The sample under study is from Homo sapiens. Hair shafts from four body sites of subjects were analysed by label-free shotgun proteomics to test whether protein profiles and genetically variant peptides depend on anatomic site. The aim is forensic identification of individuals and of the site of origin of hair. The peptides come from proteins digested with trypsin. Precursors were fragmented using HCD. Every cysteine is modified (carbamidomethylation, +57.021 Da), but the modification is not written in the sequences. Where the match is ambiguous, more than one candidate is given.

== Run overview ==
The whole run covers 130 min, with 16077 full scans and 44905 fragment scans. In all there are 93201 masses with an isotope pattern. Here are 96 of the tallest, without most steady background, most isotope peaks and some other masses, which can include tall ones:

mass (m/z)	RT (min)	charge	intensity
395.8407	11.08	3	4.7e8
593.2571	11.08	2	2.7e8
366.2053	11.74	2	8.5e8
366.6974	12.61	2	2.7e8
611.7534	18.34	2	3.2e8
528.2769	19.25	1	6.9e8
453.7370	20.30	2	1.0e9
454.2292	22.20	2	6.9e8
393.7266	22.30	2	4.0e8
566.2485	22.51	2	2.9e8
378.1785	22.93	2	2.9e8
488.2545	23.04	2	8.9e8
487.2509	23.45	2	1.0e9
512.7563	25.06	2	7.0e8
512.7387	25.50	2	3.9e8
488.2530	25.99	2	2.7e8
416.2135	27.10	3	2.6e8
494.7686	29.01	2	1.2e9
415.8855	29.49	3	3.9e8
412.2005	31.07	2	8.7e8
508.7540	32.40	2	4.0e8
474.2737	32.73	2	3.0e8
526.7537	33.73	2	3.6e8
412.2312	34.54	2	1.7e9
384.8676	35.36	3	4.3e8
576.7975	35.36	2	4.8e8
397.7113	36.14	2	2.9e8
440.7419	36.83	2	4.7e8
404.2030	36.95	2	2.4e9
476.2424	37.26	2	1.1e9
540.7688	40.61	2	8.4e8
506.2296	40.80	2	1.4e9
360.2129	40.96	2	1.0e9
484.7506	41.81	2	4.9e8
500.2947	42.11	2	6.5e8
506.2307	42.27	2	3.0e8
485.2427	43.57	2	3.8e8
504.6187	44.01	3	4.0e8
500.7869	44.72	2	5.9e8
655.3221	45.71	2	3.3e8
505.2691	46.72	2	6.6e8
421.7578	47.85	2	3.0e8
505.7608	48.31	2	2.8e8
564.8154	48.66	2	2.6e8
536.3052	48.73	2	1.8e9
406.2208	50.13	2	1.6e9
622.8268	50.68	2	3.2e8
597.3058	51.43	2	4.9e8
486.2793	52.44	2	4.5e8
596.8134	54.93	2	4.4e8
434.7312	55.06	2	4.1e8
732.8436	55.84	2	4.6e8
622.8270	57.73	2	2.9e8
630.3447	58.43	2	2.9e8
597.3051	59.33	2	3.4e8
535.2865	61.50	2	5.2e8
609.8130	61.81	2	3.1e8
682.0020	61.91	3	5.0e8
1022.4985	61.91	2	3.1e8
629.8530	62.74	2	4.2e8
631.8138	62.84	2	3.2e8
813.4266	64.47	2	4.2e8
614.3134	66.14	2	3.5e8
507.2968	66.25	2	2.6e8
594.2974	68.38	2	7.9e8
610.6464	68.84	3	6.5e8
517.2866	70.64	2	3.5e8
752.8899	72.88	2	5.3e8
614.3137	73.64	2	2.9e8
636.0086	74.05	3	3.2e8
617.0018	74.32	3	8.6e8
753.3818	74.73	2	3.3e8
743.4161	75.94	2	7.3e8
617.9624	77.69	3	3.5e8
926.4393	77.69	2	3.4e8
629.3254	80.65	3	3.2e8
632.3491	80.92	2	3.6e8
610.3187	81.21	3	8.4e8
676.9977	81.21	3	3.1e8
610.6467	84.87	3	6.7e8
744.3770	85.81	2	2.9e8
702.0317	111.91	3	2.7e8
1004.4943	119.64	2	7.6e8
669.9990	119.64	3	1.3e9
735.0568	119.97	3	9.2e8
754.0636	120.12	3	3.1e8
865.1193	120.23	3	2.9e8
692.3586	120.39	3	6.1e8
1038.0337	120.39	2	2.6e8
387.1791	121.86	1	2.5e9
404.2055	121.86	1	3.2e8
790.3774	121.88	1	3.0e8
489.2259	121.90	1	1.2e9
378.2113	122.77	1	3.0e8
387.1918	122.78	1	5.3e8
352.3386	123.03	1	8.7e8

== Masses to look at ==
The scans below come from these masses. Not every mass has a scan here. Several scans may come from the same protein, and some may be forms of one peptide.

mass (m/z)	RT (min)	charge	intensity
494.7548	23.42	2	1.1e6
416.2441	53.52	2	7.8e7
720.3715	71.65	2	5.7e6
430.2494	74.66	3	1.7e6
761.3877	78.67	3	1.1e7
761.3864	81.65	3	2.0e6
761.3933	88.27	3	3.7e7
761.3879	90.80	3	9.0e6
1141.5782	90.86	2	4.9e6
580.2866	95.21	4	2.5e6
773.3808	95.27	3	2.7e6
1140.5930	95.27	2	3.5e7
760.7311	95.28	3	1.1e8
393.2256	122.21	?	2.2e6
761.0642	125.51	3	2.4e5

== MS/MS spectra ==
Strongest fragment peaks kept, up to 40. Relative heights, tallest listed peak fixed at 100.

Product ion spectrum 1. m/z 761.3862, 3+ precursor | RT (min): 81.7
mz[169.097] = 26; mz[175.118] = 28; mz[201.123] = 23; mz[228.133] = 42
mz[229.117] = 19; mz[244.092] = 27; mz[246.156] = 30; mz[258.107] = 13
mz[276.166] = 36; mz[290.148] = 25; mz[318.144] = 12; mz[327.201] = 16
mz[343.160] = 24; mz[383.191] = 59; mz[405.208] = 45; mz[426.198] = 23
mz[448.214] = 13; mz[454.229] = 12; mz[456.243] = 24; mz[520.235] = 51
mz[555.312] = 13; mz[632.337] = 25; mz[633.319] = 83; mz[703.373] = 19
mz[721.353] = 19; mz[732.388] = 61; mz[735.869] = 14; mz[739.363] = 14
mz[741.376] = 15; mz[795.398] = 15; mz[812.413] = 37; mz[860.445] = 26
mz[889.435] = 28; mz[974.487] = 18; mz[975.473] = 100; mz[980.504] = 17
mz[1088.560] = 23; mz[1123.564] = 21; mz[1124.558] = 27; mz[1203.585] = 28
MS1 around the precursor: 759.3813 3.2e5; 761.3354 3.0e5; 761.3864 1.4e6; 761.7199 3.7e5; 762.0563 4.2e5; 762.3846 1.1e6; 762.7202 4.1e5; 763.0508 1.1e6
Leading candidate: LNVEVDAAPAVDLN[Deamidated]QVLN[Deamidated]ETR
How sure: 0.98
From: Keratin, type I cuticular Ha3-II (KRT33B, Q14525) (or a close relative)
Peak labels: 169.097 [internal-AP], 175.118 [y1], 201.123 [internal-VE-CO], 228.133 [b2], 229.117 [internal-VE], 244.092 [internal-N[Deamidated]Q], 258.107 [internal-DAA], 276.166 [y2], 327.201 [b3], 343.160 [internal-NVE], 383.191 [internal-PAVD], 405.208 [y3], 456.243 [b4], 520.235 [y4], 555.312 [b5], 633.319 [y5], 732.388 [y6], 735.869 [y13(2+)], 741.376 [b7], 812.413 [b8], 860.445 [y7], 975.473 [y8], 980.504 [b10], 1088.560 [y9], 1203.585 [y10]

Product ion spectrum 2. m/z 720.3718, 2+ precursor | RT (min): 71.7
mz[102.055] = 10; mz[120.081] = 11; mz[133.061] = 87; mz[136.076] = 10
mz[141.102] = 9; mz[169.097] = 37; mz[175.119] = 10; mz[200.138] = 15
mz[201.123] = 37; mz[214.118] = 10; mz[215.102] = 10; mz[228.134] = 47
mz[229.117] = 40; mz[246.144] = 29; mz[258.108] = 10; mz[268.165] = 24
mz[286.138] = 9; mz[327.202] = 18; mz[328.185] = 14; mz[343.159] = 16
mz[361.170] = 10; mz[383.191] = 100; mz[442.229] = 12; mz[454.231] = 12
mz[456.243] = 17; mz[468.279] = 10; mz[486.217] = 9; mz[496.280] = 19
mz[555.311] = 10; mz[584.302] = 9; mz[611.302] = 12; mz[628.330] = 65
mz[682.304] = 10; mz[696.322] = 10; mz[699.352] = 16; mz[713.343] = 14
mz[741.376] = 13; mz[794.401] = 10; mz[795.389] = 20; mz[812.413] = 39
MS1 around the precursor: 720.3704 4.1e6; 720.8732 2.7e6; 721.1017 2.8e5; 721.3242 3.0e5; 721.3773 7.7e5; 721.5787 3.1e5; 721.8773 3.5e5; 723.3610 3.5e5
Compared with scan 1, the neutral mass is about 842.41 Da lighter. Shared peaks include scan 1's b2, b3, b4, b5, b7 and b8. Shifted by that mass: scan 1's y8 to 133.061 (y1 here), y10 to 361.170 (y3 here).
Leading candidate: LNVEVDAAPAVDLN
How sure: 0.99
From: Keratin, type I cuticular Ha3-II (KRT33B, Q14525) (or a close relative)
Peak labels: 102.055 [imm. E], 133.061 [y1], 141.102 [internal-AP-CO], 169.097 [internal-AP], 200.138 [a2], 214.118 [internal-NV], 215.102 [internal-VD], 228.134 [b2], 229.117 [y2-NH3], 246.144 [y2], 258.108 [internal-DAA], 268.165 [internal-PAV], 286.138 [internal-VDA], 327.202 [b3], 328.185 [internal-VEV], 343.159 [y3-H2O], 361.170 [y3], 383.191 [internal-PAVD], 442.229 [y4-H2O], 456.243 [b4], 555.311 [b5], 611.302 [y6-NH3], 628.330 [y6], 741.376 [b7], 794.401 [b8-H2O], 795.389 [b8-NH3], 812.413 [b8]

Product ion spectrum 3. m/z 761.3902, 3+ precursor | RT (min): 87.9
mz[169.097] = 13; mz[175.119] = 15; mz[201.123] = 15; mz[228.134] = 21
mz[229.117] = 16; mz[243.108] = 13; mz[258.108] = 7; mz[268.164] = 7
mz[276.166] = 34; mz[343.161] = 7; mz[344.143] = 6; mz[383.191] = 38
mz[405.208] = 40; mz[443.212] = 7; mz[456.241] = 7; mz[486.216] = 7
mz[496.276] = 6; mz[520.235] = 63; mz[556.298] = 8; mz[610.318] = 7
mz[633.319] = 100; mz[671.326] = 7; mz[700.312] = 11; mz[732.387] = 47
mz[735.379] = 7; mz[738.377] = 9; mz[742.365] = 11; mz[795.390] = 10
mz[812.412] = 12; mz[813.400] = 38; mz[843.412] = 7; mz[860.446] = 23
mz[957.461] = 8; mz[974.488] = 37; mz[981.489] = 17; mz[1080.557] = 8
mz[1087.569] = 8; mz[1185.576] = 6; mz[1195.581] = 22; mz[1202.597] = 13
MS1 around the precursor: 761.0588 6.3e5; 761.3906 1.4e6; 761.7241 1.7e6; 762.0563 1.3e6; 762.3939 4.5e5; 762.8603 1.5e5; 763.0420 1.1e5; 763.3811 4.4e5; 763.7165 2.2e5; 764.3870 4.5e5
Same precursor as scan 1, but 6 min later. A modification may sit on another residue here, which would move the fragments between the two sites. The peaks in common include that scan's y1, y2, y3, y4, y5, y6 and y7.
Leading candidate: LN[Deamidated]VEVDAAPAVDLNQVLN[Deamidated]ETR
How sure: 0.85
From: Keratin, type I cuticular Ha3-II (KRT33B, Q14525) (or a close relative)
Peak labels: 169.097 [internal-AP], 175.119 [y1], 201.123 [a2], 228.134 [internal-LN], 229.117 [b2], 243.108 [internal-NQ], 258.108 [internal-DAA], 268.164 [internal-PAV], 276.166 [y2], 343.161 [internal-DLN], 344.143 [internal-N[Deamidated]VE], 383.191 [internal-PAVD], 405.208 [y3], 443.212 [internal-N[Deamidated]VEV], 456.241 [internal-QVLN[Deamidated]], 496.276 [internal-PAVDL], 520.235 [y4], 556.298 [b5], 610.318 [internal-PAVDLN], 633.319 [y5], 671.326 [b6], 732.387 [y6], 735.379 [y13(2+)], 742.365 [b7], 795.390 [b8-H2O], 813.400 [b8], 843.412 [y7-NH3], 860.446 [y7], 957.461 [y8-NH3], 974.488 [y8], 981.489 [b10], 1080.557 [b11], 1087.569 [y9], 1185.576 [y10-NH3], 1195.581 [b12], 1202.597 [y10]

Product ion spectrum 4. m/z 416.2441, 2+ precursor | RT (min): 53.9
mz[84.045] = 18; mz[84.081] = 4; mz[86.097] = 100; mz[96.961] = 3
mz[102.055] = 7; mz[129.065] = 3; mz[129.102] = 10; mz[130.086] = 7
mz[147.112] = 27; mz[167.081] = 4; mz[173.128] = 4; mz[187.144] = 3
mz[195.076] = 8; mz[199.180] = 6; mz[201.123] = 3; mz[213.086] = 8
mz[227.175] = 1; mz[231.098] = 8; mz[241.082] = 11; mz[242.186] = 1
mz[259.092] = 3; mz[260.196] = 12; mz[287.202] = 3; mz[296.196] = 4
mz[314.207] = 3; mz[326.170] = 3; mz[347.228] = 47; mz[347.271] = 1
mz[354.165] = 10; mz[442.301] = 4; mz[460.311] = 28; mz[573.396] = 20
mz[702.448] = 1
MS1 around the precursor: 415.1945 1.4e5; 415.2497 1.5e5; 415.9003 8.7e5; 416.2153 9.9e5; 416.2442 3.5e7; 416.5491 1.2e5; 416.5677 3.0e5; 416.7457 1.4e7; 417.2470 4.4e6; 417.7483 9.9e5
Leading candidate: EEIISLK
How sure: 0.50
Other candidates: EELLSLK [0.50]
Mass alone cannot separate the I and L versions.
From: Keratin, type I cuticular Ha3-II (KRT33B, Q14525) (or a close relative)
Peak labels for the first candidate: 84.045 [imm. E-H2O], 84.081 [imm. K-NH3], 86.097 [imm. L/I], 102.055 [a1], 129.102 [y1-H2O], 130.086 [y1-NH3], 147.112 [y1], 173.128 [internal-IS-CO], 199.180 [internal-II-CO], 201.123 [internal-IS], 227.175 [internal-II], 231.098 [a2], 241.082 [b2-H2O], 242.186 [y2-H2O], 259.092 [b2], 260.196 [y2], 287.202 [y5(2+)], 296.196 [internal-IIS-H2O], 314.207 [internal-IIS], 347.228 [y3], 354.165 [b3-H2O], 442.301 [y4-H2O], 460.311 [y4], 573.396 [y5]

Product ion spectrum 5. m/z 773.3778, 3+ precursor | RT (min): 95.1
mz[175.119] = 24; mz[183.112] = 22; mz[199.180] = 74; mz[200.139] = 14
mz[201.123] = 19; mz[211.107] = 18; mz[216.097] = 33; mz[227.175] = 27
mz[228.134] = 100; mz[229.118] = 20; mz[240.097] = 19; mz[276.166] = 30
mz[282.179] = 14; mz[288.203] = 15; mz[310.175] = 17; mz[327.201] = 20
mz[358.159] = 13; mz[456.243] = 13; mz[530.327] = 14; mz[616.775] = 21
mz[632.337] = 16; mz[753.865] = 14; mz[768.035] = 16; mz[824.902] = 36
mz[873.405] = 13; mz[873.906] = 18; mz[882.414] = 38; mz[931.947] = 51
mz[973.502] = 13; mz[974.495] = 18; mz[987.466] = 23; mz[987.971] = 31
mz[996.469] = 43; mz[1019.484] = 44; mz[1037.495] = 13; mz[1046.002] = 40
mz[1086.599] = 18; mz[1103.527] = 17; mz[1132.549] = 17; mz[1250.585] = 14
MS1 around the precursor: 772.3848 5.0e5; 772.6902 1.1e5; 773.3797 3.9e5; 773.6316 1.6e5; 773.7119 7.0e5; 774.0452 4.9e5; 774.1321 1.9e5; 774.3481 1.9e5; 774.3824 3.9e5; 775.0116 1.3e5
Relative to scan 1, the neutral mass is about 35.97 Da heavier. Recurring here: scan 1's b2, b3, b4, y1 and y2. Shifted by that mass, divided by the ion's charge: scan 1's y13(2+) to 753.865.
Leading candidate: LNVEVDAAPAVDLNQVLNETR plus a calcium ion in place of two protons (+37.947 Da), site not determined
How sure: 0.90
From: Keratin, type I cuticular Ha3-II (KRT33B, Q14525) (or a close relative)
Peak labels: 175.119 [y1], 200.139 [a2], 201.123 [internal-VE-CO], 211.107 [b2-NH3], 228.134 [b2], 229.118 [internal-VE], 276.166 [y2], 310.175 [b3-NH3], 327.201 [b3], 456.243 [b4], 632.337 [y5], 753.865 [y13(2+)], 824.902 [y15(2+)], 873.405 [y16-H2O(2+)], 873.906 [y16-NH3(2+)], 882.414 [y16(2+)], 931.947 [y17(2+)], 973.502 [y8], 987.466 [y18-H2O(2+)], 987.971 [y18-H2O(2+) iso1], 996.469 [y18(2+)], 1037.495 [y19-NH3(2+)], 1046.002 [y19(2+)], 1086.599 [y9]

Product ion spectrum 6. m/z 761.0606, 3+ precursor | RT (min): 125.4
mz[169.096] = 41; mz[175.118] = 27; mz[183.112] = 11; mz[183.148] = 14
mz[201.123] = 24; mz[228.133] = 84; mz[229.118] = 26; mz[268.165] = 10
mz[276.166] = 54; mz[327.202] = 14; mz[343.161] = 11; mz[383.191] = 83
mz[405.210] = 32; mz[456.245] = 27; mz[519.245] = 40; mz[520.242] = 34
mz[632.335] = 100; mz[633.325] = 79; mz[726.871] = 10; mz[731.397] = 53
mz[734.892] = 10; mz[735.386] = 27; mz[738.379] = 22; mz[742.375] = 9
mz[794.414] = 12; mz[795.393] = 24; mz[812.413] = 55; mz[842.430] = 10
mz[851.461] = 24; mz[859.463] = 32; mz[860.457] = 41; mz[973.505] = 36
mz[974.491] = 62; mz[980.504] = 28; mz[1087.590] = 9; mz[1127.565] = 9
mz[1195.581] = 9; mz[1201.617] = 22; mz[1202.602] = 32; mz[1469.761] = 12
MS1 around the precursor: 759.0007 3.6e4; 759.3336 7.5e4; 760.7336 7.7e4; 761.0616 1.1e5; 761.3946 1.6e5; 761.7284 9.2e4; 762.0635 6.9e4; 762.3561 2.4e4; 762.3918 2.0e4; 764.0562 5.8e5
Relative to scan 1, this peptide measures about 0.98 Da lighter. Shared peaks include that scan's b2, b3, b4, b8, b10, y1, y2 and y3. Shifted by that mass: scan 1's y4 to 519.245, y5 to 632.335, y6 to 731.397, y7 to 859.463, y8 to 974.491.
Leading candidate: LNVEVDAAPAVDLN[Deamidated]QVLNETR
How sure: 0.85
Other candidates: LNVEVDAAPAVDLNQ[Deamidated]VLNETR [0.05]
The peaks do not settle the modification site.
From: Keratin, type I cuticular Ha3-II (KRT33B, Q14525) (or a close relative)
Peak labels for the first candidate: 169.096 [internal-AP], 175.118 [y1], 201.123 [internal-VE-CO], 228.133 [b2], 229.118 [internal-VE], 268.165 [internal-PAV], 276.166 [y2], 327.202 [b3], 343.161 [internal-NVE], 383.191 [internal-PAVD], 405.210 [y3], 456.245 [b4], 519.245 [y4], 632.335 [y5], 726.871 [y13-NH3(2+)], 731.397 [y6], 735.386 [y13(2+)], 794.414 [b8-H2O], 795.393 [b8-NH3], 812.413 [b8], 842.430 [y7-NH3], 859.463 [y7], 974.491 [y8], 980.504 [b10], 1202.602 [y10], 1469.761 [y13]

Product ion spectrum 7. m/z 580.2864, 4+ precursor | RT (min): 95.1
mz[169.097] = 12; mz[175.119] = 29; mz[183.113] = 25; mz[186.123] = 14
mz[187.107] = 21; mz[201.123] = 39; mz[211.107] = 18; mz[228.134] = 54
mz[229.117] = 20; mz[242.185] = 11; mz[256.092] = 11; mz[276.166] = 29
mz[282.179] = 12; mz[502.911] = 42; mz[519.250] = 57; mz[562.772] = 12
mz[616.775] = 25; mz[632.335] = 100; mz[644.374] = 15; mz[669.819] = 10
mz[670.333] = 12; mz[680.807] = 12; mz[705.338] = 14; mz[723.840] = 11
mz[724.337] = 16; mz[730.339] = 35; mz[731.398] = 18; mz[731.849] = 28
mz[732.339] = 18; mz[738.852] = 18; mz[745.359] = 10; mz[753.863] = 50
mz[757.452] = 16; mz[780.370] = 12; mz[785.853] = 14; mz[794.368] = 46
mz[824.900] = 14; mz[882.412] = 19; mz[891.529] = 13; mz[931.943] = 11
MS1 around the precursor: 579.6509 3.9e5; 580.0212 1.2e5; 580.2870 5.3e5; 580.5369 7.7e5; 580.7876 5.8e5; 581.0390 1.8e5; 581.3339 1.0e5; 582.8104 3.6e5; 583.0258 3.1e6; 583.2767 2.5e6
The same neutral mass as scan 5, in a different charge state and at about the same time. The peaks in common include scan 5's b2, y1, y2, y5, y13(2+), y15(2+), y16(2+) and y17(2+).
Leading candidate: LNVEVDAAPAVDLNQVLNETR + a calcium ion in place of two protons (+37.947 Da) (site open)
How sure: 0.90
From: Keratin, type I cuticular Ha3-II (KRT33B, Q14525) (or a close relative)
Peak labels: 169.097 [internal-AP], 175.119 [y1], 201.123 [internal-VE-CO], 211.107 [b2-NH3], 228.134 [b2], 229.117 [internal-VE], 276.166 [y2], 519.250 [y4], 632.335 [y5], 669.819 [y11(2+)], 670.333 [b6], 705.338 [y12(2+)], 731.398 [y6], 753.863 [y13(2+)], 780.370 [y14-H2O(2+)], 824.900 [y15(2+)], 882.412 [y16(2+)], 931.943 [y17(2+)]

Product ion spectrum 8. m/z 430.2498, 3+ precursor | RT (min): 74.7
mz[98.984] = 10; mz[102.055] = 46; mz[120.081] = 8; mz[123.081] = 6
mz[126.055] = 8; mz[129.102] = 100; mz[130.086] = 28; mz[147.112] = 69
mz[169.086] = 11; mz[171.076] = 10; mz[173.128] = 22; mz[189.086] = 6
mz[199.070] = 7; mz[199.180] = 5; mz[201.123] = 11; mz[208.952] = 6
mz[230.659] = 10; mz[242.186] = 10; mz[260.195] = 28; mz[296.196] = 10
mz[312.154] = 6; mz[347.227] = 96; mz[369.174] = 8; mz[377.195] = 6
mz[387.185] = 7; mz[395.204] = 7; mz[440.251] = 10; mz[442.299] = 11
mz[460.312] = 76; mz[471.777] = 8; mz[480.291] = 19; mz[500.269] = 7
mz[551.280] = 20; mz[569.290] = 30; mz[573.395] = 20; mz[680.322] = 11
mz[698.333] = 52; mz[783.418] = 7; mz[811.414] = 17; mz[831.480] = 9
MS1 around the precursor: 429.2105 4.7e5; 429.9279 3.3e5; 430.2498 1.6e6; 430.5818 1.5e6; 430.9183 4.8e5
Leading candidate: ESLKEELLSLK
How sure: 0.99
From: Keratin, type I cuticular Ha3-II (KRT33B, Q14525) (or a close relative)
Peak labels: 102.055 [a1], 129.102 [y1-H2O], 130.086 [y1-NH3], 147.112 [y1], 173.128 [internal-SL-CO], 189.086 [a2], 199.070 [b2-H2O], 201.123 [internal-SL], 230.659 [y4(2+)], 242.186 [y2-H2O], 260.195 [y2], 312.154 [b3-H2O], 347.227 [y3], 369.174 [internal-KEE-H2O], 387.185 [internal-KEE], 440.251 [b4-H2O], 442.299 [y4-H2O], 460.312 [y4], 471.777 [y8-NH3(2+)], 480.291 [y8(2+)], 500.269 [internal-LKEE], 569.290 [b5-H2O], 573.395 [y5], 698.333 [b6-H2O], 811.414 [b7-H2O], 831.480 [y7]

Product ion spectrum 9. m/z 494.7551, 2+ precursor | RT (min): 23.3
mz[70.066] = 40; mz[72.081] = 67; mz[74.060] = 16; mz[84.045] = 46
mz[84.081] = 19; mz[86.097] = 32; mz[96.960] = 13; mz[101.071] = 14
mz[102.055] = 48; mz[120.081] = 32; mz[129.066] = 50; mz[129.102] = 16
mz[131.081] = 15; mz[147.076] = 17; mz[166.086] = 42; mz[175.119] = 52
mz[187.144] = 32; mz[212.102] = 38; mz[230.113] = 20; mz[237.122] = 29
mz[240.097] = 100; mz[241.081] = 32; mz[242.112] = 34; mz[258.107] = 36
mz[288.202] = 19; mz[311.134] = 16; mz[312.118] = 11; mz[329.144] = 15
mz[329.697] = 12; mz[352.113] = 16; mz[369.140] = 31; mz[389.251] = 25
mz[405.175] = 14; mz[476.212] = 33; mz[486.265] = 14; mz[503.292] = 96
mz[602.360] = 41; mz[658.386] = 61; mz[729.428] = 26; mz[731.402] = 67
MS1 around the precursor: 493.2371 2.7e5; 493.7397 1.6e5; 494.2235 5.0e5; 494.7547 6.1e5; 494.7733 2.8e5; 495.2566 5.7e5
Leading candidate: EQEVNTLR
How sure: 0.99
From: Keratin, type I cuticular Ha3-II (KRT33B, Q14525) (or a close relative)
Peak labels: 72.081 [imm. V], 74.060 [imm. T], 84.045 [imm. E-H2O], 86.097 [imm. L/I], 101.071 [imm. Q], 102.055 [a1], 175.119 [y1], 230.113 [a2], 240.097 [b2-H2O], 241.081 [b2-NH3], 258.107 [b2], 288.202 [y2], 369.140 [b3-H2O], 389.251 [y3], 486.265 [y4-NH3], 503.292 [y4], 602.360 [y5], 731.402 [y6]

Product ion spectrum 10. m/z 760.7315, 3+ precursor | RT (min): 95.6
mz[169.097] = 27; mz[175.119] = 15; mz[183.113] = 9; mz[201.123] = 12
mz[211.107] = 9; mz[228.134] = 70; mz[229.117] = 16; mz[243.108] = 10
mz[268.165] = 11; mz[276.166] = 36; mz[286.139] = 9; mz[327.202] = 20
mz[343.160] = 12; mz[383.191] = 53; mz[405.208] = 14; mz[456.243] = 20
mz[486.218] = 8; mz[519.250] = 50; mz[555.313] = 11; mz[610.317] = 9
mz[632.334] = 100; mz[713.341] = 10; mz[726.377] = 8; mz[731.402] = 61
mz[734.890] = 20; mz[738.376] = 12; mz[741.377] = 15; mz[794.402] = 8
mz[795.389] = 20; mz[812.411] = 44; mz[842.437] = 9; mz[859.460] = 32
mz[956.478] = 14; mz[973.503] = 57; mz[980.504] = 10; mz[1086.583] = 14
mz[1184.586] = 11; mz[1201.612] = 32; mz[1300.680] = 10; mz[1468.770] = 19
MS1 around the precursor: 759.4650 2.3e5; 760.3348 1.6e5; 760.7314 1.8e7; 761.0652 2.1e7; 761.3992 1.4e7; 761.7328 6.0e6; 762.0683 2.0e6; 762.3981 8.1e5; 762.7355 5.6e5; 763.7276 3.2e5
Against scan 6, the neutral mass is about 0.99 Da lighter. Shared peaks include scan 6's b10, y1, y2, y3, y4, y5, y6 and y7. Shifted by that mass, divided by the ion's charge: that scan's y8 to 973.503, y10 to 1201.612, y13 to 1468.770, y13(2+) to 734.890.
Leading candidate: LNVEVDAAPAVDLNQVLNETR
How sure: 0.99
From: Keratin, type I cuticular Ha3-II (KRT33B, Q14525) (or a close relative)
Peak labels: 169.097 [internal-AP], 175.119 [y1], 201.123 [internal-VE-CO], 211.107 [b2-NH3], 228.134 [b2], 229.117 [internal-VE], 243.108 [internal-NQ], 268.165 [internal-PAV], 276.166 [y2], 286.139 [internal-VDA], 327.202 [b3], 343.160 [internal-NVE], 383.191 [internal-PAVD], 405.208 [y3], 456.243 [b4], 519.250 [y4], 555.313 [b5], 610.317 [internal-PAVDLN], 632.334 [y5], 726.377 [y13-NH3(2+)], 731.402 [y6], 734.890 [y13(2+)], 741.377 [b7], 794.402 [b8-H2O], 795.389 [b8-NH3], 812.411 [b8], 842.437 [y7-NH3], 859.460 [y7], 956.478 [y8-NH3], 973.503 [y8], 980.504 [b10], 1086.583 [y9], 1184.586 [y10-NH3], 1201.612 [y10], 1300.680 [y11], 1468.770 [y13]

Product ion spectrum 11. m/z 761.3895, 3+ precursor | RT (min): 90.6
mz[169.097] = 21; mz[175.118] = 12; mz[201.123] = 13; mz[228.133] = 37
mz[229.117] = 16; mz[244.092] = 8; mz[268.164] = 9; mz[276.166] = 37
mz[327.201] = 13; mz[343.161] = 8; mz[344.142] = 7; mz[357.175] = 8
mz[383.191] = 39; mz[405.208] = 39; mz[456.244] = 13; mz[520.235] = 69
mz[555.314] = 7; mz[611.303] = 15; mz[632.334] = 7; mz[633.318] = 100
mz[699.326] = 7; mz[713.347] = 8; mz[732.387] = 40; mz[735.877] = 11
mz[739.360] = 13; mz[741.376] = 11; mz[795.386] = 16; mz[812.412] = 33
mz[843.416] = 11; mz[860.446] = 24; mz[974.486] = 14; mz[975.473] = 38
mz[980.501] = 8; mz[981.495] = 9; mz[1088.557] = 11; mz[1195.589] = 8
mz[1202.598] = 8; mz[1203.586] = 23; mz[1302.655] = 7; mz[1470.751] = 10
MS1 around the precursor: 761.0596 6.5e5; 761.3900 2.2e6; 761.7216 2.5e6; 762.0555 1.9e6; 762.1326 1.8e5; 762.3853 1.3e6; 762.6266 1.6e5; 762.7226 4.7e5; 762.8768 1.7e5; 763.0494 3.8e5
Same precursor as scan 3, but 3 min later. A modification may sit on another residue here, which would move the fragments between the two sites. Recurring here: that scan's y1, y2, y3, y4, y5, y6 and y7.
Leading candidate: LNVEVDAAPAVDLN[Deamidated]QVLN[Deamidated]ETR
How sure: 0.98
From: Keratin, type I cuticular Ha3-II (KRT33B, Q14525) (or a close relative)
Peak labels: 169.097 [internal-AP], 175.118 [y1], 201.123 [internal-VE-CO], 228.133 [b2], 229.117 [internal-VE], 244.092 [internal-N[Deamidated]Q], 268.164 [internal-PAV], 276.166 [y2], 327.201 [b3], 343.161 [internal-NVE], 344.142 [internal-EVD], 357.175 [internal-LN[Deamidated]Q], 383.191 [internal-PAVD], 405.208 [y3], 456.244 [b4], 520.235 [y4], 555.314 [b5], 611.303 [internal-PAVDLN[Deamidated]], 633.318 [y5], 732.387 [y6], 735.877 [y13(2+)], 741.376 [b7], 795.386 [b8-NH3], 812.412 [b8], 843.416 [y7-NH3], 860.446 [y7], 975.473 [y8], 980.501 [b10], 1088.557 [y9], 1203.586 [y10], 1302.655 [y11], 1470.751 [y13]

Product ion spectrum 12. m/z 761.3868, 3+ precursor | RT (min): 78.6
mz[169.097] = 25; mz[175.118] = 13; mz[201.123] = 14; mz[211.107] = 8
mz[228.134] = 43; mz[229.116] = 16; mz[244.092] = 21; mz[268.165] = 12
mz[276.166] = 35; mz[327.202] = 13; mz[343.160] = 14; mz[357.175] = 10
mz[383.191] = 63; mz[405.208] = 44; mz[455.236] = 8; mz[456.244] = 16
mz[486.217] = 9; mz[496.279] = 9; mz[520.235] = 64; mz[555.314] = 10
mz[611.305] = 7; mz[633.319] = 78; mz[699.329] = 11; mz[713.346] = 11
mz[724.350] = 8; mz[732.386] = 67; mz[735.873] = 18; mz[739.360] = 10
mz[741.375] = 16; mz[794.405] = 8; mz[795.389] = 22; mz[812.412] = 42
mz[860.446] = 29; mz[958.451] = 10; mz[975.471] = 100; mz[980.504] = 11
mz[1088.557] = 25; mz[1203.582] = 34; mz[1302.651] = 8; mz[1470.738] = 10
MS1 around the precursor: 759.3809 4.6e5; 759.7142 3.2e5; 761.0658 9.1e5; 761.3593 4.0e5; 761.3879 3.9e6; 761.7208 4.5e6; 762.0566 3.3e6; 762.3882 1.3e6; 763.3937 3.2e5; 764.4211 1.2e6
The same precursor as scan 1, but 3 min earlier. Recurring here: that scan's y4, y5, y6, y7, y8, y9, y10 and y13(2+).
Leading candidate: LNVEVDAAPAVDLN[Deamidated]QVLN[Deamidated]ETR
How sure: 0.98
From: Keratin, type I cuticular Ha3-II (KRT33B, Q14525) (or a close relative)
Peak labels: 169.097 [internal-AP], 175.118 [y1], 201.123 [internal-VE-CO], 211.107 [b2-NH3], 228.134 [b2], 229.116 [internal-VE], 244.092 [internal-N[Deamidated]Q], 268.165 [internal-PAV], 276.166 [y2], 327.202 [b3], 343.160 [internal-NVE], 357.175 [internal-LN[Deamidated]Q], 383.191 [internal-PAVD], 405.208 [y3], 456.244 [b4], 496.279 [internal-PAVDL], 520.235 [y4], 555.314 [b5], 611.305 [internal-PAVDLN[Deamidated]], 633.319 [y5], 724.350 [b7-NH3], 732.386 [y6], 735.873 [y13(2+)], 741.375 [b7], 794.405 [b8-H2O], 795.389 [b8-NH3], 812.412 [b8], 860.446 [y7], 958.451 [y8-NH3], 975.471 [y8], 980.504 [b10], 1088.557 [y9], 1203.582 [y10], 1302.651 [y11], 1470.738 [y13]

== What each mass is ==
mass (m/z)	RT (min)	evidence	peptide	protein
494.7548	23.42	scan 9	EQEVNTLR	KRT33B (or a close relative)
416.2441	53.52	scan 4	EEIISLK (I or L uncertain)	KRT33B (or a close relative)
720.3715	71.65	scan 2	LNVEVDAAPAVDLN	KRT33B (or a close relative)
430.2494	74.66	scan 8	ESLKEELLSLK	KRT33B (or a close relative)
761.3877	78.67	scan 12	LNVEVDAAPAVDLN[Deamidated]QVLN[Deamidated]ETR	KRT33B (or a close relative)
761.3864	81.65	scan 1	LNVEVDAAPAVDLN[Deamidated]QVLN[Deamidated]ETR	KRT33B (or a close relative)
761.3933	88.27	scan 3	LN[Deamidated]VEVDAAPAVDLNQVLN[Deamidated]ETR	KRT33B (or a close relative)
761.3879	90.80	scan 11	LNVEVDAAPAVDLN[Deamidated]QVLN[Deamidated]ETR	KRT33B (or a close relative)
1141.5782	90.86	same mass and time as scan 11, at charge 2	LNVEVDAAPAVDLN[Deamidated]QVLN[Deamidated]ETR	KRT33B (or a close relative)
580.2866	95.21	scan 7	LNVEVDAAPAVDLNQVLNETR, carrying a calcium ion in place of two protons (+37.947 Da) at an undetermined site	KRT33B (or a close relative)
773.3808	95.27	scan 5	LNVEVDAAPAVDLNQVLNETR with a calcium ion in place of two protons (+37.947 Da); the site is not settled	KRT33B (or a close relative)
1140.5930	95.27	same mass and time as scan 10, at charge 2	LNVEVDAAPAVDLNQVLNETR	KRT33B (or a close relative)
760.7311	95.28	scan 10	LNVEVDAAPAVDLNQVLNETR	KRT33B (or a close relative)
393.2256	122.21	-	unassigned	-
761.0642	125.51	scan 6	LNVEVDAAPAVDLN[Deamidated]QVLNETR (site uncertain)	KRT33B (or a close relative)

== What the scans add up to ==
- Scans 1, 2, 3, 4, 5, 6, 7, 8, 9, 10, 11 and 12: 5 peptides of Keratin, type I cuticular Ha3-II (KRT33B, Q14525). These scans cover residues 181-191, 195-202 and 209-229 of its 404 residues. 2 of the peptides could also come from a close relative.